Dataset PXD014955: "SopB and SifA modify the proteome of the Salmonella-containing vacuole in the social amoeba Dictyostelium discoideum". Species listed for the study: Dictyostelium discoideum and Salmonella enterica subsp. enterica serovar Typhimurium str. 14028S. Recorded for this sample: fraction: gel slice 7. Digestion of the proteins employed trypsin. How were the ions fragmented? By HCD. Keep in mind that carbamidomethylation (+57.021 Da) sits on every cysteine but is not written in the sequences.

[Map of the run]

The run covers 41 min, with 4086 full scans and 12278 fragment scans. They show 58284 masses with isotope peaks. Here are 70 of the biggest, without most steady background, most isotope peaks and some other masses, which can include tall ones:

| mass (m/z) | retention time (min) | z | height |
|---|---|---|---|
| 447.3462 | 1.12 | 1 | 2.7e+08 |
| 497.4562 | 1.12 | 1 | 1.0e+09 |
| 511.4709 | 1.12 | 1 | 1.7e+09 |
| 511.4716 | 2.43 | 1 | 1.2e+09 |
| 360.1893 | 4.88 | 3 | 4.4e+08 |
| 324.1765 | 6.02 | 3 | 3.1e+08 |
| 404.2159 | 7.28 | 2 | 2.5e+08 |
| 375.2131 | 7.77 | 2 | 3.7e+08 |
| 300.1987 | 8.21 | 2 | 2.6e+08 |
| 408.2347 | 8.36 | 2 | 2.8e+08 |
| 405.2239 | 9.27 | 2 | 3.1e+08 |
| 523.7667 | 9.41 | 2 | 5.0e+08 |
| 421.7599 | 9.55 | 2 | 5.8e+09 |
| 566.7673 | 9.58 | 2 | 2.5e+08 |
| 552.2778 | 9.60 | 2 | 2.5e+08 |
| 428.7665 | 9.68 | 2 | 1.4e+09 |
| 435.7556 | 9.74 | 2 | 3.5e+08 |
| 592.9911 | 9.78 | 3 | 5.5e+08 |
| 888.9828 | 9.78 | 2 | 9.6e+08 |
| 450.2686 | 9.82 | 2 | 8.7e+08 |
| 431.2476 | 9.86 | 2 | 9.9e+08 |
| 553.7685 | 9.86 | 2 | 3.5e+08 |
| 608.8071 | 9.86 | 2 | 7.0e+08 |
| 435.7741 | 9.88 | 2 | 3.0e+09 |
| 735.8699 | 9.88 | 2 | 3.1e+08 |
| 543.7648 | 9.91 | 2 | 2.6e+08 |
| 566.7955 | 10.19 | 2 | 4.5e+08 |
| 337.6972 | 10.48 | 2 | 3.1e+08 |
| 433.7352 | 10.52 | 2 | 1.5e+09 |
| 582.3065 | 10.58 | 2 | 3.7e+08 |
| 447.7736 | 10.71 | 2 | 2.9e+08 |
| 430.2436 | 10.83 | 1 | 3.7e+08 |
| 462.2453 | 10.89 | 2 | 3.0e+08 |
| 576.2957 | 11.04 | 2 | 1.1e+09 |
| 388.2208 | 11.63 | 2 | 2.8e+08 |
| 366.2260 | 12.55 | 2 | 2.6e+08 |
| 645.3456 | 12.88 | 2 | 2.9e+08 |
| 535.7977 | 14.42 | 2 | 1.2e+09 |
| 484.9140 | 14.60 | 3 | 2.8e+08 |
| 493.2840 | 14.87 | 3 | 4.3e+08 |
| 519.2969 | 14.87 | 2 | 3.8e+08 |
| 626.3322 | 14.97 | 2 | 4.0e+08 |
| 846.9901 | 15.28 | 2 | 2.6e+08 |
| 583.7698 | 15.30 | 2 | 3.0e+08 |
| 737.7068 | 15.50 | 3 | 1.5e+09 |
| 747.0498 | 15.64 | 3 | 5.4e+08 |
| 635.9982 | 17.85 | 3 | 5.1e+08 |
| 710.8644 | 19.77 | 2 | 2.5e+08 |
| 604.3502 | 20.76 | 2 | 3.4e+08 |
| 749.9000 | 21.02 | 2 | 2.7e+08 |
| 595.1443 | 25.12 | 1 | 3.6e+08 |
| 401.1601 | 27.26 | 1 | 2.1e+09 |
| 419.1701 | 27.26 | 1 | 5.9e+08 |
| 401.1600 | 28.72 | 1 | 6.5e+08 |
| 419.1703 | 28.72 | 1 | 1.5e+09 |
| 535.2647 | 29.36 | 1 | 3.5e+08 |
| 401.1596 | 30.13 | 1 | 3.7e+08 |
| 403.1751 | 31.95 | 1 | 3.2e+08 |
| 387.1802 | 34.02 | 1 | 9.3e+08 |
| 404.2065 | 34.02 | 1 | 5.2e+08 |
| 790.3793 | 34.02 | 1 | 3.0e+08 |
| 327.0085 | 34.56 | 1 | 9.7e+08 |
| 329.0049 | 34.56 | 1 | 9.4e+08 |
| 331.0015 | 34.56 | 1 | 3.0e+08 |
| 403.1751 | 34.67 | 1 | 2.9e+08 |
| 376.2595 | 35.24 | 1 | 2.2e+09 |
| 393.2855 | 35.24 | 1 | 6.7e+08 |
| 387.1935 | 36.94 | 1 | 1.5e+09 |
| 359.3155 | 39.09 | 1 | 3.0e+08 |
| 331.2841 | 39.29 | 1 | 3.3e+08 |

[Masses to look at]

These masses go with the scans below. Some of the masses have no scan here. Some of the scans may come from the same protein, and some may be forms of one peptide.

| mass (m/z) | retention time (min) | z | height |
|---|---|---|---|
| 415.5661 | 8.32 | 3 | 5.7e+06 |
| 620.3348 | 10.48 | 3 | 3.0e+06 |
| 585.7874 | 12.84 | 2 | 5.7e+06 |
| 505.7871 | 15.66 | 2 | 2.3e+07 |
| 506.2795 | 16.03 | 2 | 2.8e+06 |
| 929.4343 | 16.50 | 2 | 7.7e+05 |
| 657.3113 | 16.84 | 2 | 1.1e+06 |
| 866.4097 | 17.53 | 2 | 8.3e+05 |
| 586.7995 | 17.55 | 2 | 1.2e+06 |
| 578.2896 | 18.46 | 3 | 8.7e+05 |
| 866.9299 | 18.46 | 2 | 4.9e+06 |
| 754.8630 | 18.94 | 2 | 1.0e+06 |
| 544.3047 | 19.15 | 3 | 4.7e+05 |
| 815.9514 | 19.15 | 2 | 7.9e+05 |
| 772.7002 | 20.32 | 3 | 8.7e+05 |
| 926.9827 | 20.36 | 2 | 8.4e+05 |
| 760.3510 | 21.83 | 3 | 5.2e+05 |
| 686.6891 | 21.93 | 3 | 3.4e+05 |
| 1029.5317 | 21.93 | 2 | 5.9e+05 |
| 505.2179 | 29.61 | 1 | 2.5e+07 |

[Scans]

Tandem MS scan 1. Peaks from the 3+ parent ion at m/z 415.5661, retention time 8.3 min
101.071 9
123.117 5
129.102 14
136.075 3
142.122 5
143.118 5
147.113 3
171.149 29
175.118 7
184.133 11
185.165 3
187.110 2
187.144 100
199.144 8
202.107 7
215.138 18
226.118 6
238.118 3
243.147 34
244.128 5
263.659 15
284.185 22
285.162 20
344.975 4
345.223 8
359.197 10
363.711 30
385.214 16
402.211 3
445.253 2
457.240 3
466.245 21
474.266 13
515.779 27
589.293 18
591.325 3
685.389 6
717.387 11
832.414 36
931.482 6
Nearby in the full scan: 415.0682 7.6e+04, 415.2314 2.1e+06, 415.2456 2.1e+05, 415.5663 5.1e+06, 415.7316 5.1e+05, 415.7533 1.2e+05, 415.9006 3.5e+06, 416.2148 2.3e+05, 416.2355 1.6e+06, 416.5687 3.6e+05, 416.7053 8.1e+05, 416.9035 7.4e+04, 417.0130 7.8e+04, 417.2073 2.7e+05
Candidate sequences:
  TIVVDKDEGIR 99%
From: acetyl-CoA C-acyltransferase (DDB_G0274339, Q86IY4)
Peak identities: int. VV-CO 171.149; y1 175.118; a2 187.144; int. VV 199.144; b2 215.138; int. DK 244.128; y3 345.223; y6++ 359.197; y4-NH3 457.240; y8++ 466.245; y4 474.266; y9++ 515.779; y5 589.293; y6 717.387; y7 832.414; y8 931.482

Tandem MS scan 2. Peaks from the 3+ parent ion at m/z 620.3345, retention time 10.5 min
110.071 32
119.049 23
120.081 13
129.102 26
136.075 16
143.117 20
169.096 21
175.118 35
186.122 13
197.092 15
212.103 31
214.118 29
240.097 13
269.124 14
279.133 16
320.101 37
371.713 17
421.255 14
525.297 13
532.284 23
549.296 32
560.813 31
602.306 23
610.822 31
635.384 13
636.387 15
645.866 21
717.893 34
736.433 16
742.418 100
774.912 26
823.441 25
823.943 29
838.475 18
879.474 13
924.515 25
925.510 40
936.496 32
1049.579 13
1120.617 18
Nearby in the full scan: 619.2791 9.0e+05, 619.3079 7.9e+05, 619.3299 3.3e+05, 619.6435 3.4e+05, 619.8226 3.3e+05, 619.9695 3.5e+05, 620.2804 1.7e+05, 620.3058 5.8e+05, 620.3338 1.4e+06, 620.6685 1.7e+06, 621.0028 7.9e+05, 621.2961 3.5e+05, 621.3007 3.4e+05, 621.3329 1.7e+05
Candidate sequences:
  VNPNGSGIALGHPLGATGAR 99%
From: acetyl-CoA C-acyltransferase (DDB_G0274339, Q86IY4)
Peak identities: imm. H 110.071; y1 175.118; a2 186.122; b2-NH3 197.092; int. NP 212.103; b2 214.118; int. PNG 269.124; y8++ 371.713; y11++ 525.297; y6 532.284; y18+++ 549.296; y12++ 560.813; y14++ 645.866; y16++ 717.893; y8 742.418; y17++ 774.912; y18++ 823.441; y18++ iso1 823.943; y9 879.474; y10 936.496; y11 1049.579; y12 1120.617

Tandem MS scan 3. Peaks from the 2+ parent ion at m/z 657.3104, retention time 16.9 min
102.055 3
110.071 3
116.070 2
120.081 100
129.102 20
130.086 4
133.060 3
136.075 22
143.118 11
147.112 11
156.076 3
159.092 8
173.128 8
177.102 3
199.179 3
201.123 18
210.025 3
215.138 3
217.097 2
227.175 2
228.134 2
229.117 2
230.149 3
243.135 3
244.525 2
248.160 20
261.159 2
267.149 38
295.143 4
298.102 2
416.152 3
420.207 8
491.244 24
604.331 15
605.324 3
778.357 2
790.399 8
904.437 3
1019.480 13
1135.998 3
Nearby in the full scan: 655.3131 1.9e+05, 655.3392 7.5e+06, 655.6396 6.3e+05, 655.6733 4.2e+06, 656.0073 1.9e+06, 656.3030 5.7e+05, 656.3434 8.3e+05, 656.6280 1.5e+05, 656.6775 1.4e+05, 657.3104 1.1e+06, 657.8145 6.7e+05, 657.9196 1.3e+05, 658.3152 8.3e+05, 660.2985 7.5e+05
Candidate sequences:
  FFDNWIAGDTK 99%
From: GH84 domain-containing protein (veg111, Q54S53)
Peak identities: imm. F 120.081; y1-H2O 129.102; y1-NH3 130.086; y1 147.112; imm. W 159.092; y2-H2O 230.149; y2 248.160; a2 267.149; b2 295.143; int. DNW 416.152; y4 420.207; y5 491.244; y6 604.331; y7 790.399; y8 904.437; y9 1019.480

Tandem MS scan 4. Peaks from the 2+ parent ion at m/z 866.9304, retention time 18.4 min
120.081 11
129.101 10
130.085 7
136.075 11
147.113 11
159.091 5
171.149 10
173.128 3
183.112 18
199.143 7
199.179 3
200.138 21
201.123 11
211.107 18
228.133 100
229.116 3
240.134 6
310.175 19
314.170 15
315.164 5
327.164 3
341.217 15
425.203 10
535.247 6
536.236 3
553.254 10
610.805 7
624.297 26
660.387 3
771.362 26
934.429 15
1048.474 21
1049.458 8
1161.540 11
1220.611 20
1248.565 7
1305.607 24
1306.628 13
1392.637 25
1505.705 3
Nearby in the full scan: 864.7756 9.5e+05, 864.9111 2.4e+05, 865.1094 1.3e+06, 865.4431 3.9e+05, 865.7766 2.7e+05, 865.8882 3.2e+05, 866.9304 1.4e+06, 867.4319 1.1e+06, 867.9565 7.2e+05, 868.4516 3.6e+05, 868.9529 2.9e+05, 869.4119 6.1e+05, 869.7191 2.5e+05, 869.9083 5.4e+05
Candidate sequences:
  LNLSGSLNYFAQDYK 99%
From: Translocase of outer mitochondrial membrane (tom40, Q76P15)
Peak identities: imm. F 120.081; y1-H2O 129.101; y1-NH3 130.085; imm. Y 136.075; y1 147.113; int. LS-CO 173.128; int. LS-H2O 183.112; a2 200.138; int. LS 201.123; b2-NH3 211.107; b2 228.133; y2 310.175; int. NLS 315.164; b3 341.217; y3 425.203; y4-H2O 535.247; y4-NH3 536.236; y4 553.254; y5 624.297; y6 771.362; y7 934.429; y8 1048.474; y9 1161.540; y11 1305.607; y12 1392.637; y13 1505.705

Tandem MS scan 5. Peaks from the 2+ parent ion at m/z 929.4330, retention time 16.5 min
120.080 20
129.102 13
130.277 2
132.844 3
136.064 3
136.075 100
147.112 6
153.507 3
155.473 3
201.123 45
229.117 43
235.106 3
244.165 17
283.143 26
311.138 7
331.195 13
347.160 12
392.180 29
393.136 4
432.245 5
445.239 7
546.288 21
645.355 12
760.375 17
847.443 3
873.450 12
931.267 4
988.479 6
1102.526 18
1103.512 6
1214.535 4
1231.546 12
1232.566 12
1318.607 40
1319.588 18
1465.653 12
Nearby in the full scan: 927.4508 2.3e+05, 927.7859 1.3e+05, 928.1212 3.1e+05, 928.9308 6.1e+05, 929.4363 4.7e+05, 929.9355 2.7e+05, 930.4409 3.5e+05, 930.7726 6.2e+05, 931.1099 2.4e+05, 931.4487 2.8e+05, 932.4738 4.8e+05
Candidate sequences:
  DIYFSENDLDVTNSPK at M+1 99%
From: EGF-like domain-containing protein (DDB_G0279485, Q54WR3)
Peak identities: imm. F 120.080; y1-H2O 129.102; imm. Y 136.075; y1 147.112; a2 201.123; b2 229.117; int. FS 235.106; y2 244.165; int. YF-CO 283.143; int. YF 311.138; y3 331.195; b3 392.180; y4 445.239; y5 546.288; y6 645.355; y7 760.375; y10 1102.526; y12 1318.607

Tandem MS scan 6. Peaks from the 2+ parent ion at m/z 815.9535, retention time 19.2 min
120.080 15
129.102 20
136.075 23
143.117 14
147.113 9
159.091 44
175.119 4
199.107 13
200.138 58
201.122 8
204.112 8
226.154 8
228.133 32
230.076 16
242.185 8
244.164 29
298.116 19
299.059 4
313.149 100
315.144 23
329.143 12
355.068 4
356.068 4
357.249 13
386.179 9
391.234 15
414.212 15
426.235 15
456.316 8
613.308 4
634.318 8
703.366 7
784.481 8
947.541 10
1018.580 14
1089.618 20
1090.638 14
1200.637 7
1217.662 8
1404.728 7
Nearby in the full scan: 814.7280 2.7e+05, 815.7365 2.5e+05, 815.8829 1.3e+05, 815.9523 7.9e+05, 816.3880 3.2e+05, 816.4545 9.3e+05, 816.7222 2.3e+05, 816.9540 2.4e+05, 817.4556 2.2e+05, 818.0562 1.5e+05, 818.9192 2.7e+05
Candidate sequences:
  NIWQAAYTAGVVLPK 99%
From: Glycylpeptide N-tetradecanoyltransferase (nmt, Q553B6)
Peak identities: y1-H2O 129.102; imm. Y 136.075; y1 147.113; imm. W 159.091; a2 200.138; y2-H2O 226.154; b2 228.133; y2 244.164; int. WQ 315.144; y3 357.249; int. WQA 386.179; b3 414.212; y4 456.316; b5 613.308; y8 784.481; y9 947.541; y10 1018.580; y11 1089.618

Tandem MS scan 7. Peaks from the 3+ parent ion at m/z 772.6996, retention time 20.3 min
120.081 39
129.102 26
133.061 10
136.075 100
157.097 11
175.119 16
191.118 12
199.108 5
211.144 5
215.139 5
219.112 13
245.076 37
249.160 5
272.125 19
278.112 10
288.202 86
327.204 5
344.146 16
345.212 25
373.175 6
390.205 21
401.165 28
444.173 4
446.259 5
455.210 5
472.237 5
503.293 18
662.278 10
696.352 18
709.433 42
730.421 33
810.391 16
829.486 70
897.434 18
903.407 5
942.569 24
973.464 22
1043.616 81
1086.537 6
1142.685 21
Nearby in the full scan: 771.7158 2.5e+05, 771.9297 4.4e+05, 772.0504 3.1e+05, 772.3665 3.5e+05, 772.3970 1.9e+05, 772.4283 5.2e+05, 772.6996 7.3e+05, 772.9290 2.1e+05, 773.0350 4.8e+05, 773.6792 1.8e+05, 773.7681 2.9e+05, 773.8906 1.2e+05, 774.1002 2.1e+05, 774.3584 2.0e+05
Candidate sequences:
  FAVGDGDLQYYLYNYSTPTK at M+1 90%
From: Glycylpeptide N-tetradecanoyltransferase (nmt, Q553B6)
Peak identities: imm. F 120.081; y1-H2O 129.102; imm. Y 136.075; a2 191.118; b2 219.112; int. VGD 272.125; y3-H2O 327.204; y3 345.212; int. DGDL 401.165; y4 446.259; b7 662.278; y6 696.352; y7 810.391; b9 903.407; y8 973.464; y9 1086.537

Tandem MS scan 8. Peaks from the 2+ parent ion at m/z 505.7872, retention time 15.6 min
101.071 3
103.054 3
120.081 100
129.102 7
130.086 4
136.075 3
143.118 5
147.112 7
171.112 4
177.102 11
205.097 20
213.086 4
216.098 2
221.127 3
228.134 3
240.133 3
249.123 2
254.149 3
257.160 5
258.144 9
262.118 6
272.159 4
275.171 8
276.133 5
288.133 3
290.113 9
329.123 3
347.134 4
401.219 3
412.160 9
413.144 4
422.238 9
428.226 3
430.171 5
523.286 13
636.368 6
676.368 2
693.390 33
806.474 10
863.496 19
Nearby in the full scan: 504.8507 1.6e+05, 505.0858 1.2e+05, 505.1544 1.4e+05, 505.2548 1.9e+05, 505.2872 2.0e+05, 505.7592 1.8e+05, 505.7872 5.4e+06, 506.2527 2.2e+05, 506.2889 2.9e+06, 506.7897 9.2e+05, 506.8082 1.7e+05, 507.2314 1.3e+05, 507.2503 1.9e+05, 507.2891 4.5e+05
Candidate sequences:
  FGLGLTFQK 99%
From: Translocase of outer mitochondrial membrane (tom40, Q76P15)
Peak identities: imm. Q 101.071; imm. F 120.081; y1-H2O 129.102; y1-NH3 130.086; int. GL-CO 143.118; y1 147.112; int. GL 171.112; a2 177.102; b2 205.097; int. TF-CO 221.127; int. GLG 228.134; int. TF 249.123; int. GLT-H2O 254.149; y2-H2O 257.160; y2-NH3 258.144; int. GLT 272.159; y2 275.171; int. FQ 276.133; y3 422.238; y4 523.286; y5 636.368; y6-NH3 676.368; y6 693.390; y7 806.474; y8 863.496

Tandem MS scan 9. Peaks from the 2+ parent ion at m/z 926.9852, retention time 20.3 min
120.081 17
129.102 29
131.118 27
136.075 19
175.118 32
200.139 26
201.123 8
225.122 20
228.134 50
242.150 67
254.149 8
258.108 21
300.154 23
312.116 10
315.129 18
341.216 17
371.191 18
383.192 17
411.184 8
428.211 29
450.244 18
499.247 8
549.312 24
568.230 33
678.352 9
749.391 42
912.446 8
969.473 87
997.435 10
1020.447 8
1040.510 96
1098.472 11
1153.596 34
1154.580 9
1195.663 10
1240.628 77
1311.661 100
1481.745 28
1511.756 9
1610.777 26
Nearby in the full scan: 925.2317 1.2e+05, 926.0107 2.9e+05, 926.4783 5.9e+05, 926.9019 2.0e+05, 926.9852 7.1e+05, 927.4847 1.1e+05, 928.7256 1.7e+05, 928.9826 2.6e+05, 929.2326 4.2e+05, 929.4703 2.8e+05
Candidate sequences:
  IQEGIASLAGYAEVFQR at M+1 99%
From: Propionyl-CoA carboxylase beta chain, mitochondrial (pccB, Q8T131)
Peak identities: imm. F 120.081; imm. Y 136.075; y1 175.118; int. SL 201.123; b2-NH3 225.122; b2 242.150; int. QE 258.108; int. EGI 300.154; int. QEG 315.129; b3 371.191; b4-NH3 411.184; b4 428.211; y3 450.244; y4 549.312; y5 678.352; y6 749.391; y7 912.446; y8 969.473; y9 1040.510; y10 1153.596; y11 1240.628; y12 1311.661

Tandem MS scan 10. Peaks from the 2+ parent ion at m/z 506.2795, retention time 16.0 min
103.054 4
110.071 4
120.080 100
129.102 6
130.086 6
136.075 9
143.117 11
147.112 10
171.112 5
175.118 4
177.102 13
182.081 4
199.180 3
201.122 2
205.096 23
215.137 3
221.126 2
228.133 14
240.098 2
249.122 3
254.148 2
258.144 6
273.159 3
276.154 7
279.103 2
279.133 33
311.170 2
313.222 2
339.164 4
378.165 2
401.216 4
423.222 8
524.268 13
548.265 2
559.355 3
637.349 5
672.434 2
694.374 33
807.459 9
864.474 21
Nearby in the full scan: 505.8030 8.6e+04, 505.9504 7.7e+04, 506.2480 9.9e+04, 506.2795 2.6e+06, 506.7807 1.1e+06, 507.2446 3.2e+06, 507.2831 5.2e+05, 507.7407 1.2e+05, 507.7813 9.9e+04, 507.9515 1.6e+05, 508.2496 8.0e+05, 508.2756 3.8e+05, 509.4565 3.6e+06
Relative to scan 8, this peptide measures about 0.98 Da heavier. Recurring here: that scan's b2 and y1. Shifted by that mass: scan 8's y2 to 276.154, y3 to 423.222, y4 to 524.268, y5 to 637.349, y6 to 694.374.
Candidate sequences:
  FGLGLTFQ[Deamidated]K 99%
From: Translocase of outer mitochondrial membrane (tom40, Q76P15)
Peak identities: imm. F 120.080; y1-H2O 129.102; y1-NH3 130.086; int. GL-CO 143.117; y1 147.112; int. GL 171.112; a2 177.102; b2 205.096; int. LT 215.137; int. TF-CO 221.126; int. GLG 228.133; int. TF 249.122; y2-H2O 258.144; y2 276.154; int. TFQ[Deamidated] 378.165; y3 423.222; y4 524.268; y5 637.349; y6 694.374; y7 807.459; y8 864.474

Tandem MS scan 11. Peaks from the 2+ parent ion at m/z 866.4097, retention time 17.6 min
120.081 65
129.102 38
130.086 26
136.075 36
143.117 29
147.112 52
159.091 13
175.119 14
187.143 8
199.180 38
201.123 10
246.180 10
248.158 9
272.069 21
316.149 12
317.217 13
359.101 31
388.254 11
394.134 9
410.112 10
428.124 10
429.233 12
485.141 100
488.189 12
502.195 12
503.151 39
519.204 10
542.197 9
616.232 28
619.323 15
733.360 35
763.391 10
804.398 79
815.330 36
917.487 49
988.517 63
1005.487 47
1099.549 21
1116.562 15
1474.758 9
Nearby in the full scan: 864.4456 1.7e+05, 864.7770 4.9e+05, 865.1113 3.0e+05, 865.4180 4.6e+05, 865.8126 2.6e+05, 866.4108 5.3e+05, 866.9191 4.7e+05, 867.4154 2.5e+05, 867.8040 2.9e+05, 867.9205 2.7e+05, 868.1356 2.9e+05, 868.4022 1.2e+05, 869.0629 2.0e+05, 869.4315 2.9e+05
Candidate sequences:
  [Gln->pyro-Glu]-QCSSGLQAIANCAAAVK 99%
From: acetyl-CoA C-acyltransferase (DDB_G0274339, Q86IY4)
Peak identities: y1-H2O 129.102; y1-NH3 130.086; y1 147.112; y2 246.180; b2 272.069; y3 317.217; b3 359.101; y4 388.254; b4-H2O 428.124; b5-H2O 485.141; b5 503.151; b6 616.232; y6 619.323; y7 733.360; y8 804.398; b8 815.330; y9 917.487; y10 988.517; y11-NH3 1099.549; y11 1116.562

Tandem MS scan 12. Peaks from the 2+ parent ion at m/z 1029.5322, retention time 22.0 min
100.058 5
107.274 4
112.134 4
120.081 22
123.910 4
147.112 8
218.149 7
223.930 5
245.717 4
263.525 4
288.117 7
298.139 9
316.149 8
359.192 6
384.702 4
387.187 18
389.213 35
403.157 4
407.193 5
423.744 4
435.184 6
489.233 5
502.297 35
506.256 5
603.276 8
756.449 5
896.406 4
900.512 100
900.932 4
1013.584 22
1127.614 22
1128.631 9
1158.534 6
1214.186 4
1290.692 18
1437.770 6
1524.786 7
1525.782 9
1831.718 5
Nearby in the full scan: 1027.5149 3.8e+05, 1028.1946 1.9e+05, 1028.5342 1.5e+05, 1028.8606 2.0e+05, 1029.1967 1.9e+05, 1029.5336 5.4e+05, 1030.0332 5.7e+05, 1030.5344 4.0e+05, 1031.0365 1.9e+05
Candidate sequences:
  VTDAFSFYNLPSTIIGNAK 99%
From: Glycylpeptide N-tetradecanoyltransferase (nmt, Q553B6)
Peak identities: imm. F 120.081; y1 147.112; y2 218.149; int. TDA 288.117; b3-H2O 298.139; b3 316.149; a4 359.192; b4 387.187; y4 389.213; int. TDAF 435.184; y5 502.297; b6-H2O 603.276; y9 900.512; b10 1158.534; y12 1290.692; y13 1437.770

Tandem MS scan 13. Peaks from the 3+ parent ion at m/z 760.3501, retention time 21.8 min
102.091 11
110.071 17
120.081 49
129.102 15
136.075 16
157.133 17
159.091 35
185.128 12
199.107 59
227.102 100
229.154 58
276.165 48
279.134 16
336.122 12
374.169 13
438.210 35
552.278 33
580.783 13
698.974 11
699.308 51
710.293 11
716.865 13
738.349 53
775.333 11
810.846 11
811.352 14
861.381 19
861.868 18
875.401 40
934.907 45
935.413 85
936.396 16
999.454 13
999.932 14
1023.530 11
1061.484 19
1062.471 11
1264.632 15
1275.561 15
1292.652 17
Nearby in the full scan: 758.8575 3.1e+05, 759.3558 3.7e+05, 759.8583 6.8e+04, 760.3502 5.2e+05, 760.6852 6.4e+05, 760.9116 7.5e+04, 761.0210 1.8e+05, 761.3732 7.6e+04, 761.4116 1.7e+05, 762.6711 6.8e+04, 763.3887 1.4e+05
Candidate sequences:
  IAPEFTTDEDVWHWFETR 99%
From: Glycylpeptide N-tetradecanoyltransferase (nmt, Q553B6)
Peak identities: imm. H 110.071; imm. F 120.081; a2 157.133; imm. W 159.091; b2 185.128; int. PE-CO 199.107; int. PE 227.102; y2 276.165; int. PEF 374.169; y6++ 438.210; y4 552.278; y8++ 580.783; y16+++ 698.974; y5 738.349; y12++ 810.846; y12++ iso1 811.352; y13++ 861.381; b8 875.401; y14++ 934.907; y14++ iso1 935.413; y15++ 999.454; y7 1061.484

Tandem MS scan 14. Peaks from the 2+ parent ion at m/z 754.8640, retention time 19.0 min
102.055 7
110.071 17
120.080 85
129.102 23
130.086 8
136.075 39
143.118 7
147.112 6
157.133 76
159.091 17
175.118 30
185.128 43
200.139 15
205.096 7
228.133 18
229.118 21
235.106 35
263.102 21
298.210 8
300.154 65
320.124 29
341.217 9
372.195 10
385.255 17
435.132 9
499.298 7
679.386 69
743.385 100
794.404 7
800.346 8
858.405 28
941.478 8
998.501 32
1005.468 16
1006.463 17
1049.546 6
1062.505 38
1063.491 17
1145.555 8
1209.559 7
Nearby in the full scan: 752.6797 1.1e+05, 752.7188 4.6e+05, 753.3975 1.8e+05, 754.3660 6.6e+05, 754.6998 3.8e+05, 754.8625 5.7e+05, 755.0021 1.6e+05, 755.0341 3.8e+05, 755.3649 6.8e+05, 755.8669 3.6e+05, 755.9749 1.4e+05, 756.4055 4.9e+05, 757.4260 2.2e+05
Candidate sequences:
  ALDFGFDPM[Oxidation]NPLR 99%
From: Protein dcd1A (dcd1A, Q55BZ5)
Peak identities: imm. F 120.080; a2 157.133; y1 175.118; b2 185.128; int. FG 205.096; int. LD 229.118; int. DF-CO 235.106; int. DF 263.102; b3 300.154; int. DFG 320.124; y6++ 372.195; y3 385.255; y4 499.298; y6-CH4SO 679.386; y6 743.385; y7 858.405; y8-CH4SO 941.478; y9-CH4SO 998.501; y9 1062.505; y10 1209.559

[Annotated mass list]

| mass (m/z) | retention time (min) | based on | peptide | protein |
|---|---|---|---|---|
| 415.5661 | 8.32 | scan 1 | TIVVDKDEGIR | acetyl-CoA C-acyltransferase (Q86IY4) |
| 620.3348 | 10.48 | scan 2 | VNPNGSGIALGHPLGATGAR | acetyl-CoA C-acyltransferase (Q86IY4) |
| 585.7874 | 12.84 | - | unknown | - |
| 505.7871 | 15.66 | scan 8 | FGLGLTFQK | tom40 |
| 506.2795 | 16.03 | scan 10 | FGLGLTFQ[Deamidated]K | tom40 |
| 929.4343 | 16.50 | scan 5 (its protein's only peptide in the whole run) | DIYFSENDLDVTNSPK at M+1 | EGF-like domain-containing protein (Q54WR3) (rests on one peptide) |
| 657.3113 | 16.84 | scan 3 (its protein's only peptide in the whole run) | FFDNWIAGDTK | veg111 (rests on one peptide) |
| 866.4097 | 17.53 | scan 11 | [Gln->pyro-Glu]-QCSSGLQAIANCAAAVK | acetyl-CoA C-acyltransferase (Q86IY4) |
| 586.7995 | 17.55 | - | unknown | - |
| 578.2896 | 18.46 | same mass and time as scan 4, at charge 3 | LNLSGSLNYFAQDYK | tom40 |
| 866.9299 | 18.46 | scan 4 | LNLSGSLNYFAQDYK | tom40 |
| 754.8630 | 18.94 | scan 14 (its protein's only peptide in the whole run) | ALDFGFDPM[Oxidation]NPLR | dcd1A (rests on one peptide) |
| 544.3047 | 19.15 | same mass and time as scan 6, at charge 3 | NIWQAAYTAGVVLPK | nmt |
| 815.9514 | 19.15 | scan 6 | NIWQAAYTAGVVLPK | nmt |
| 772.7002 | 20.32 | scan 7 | FAVGDGDLQYYLYNYSTPTK at M+1 | nmt |
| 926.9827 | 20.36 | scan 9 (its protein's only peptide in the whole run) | IQEGIASLAGYAEVFQR at M+1 | pccB (rests on one peptide) |
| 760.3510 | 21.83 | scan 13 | IAPEFTTDEDVWHWFETR | nmt |
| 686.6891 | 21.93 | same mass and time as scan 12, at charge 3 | VTDAFSFYNLPSTIIGNAK | nmt |
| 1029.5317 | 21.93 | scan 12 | VTDAFSFYNLPSTIIGNAK | nmt |
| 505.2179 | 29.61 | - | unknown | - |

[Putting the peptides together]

- Scans 1, 2 and 11: 3 peptides of acetyl-CoA C-acyltransferase (DDB_G0274339, Q86IY4). These scans cover residues 120-136, 233-243 and 360-379 of its 416 residues.
- Scans 4, 8 and 10: 2 peptides of Translocase of outer mitochondrial membrane (tom40, Q76P15). These scans cover residues 291-314 of its 314 residues.
- Scans 6, 7, 12 and 13: 4 peptides of Glycylpeptide N-tetradecanoyltransferase (nmt, Q553B6). These scans cover residues 191-205, 277-294, 311-329 and 384-403 of its 413 residues.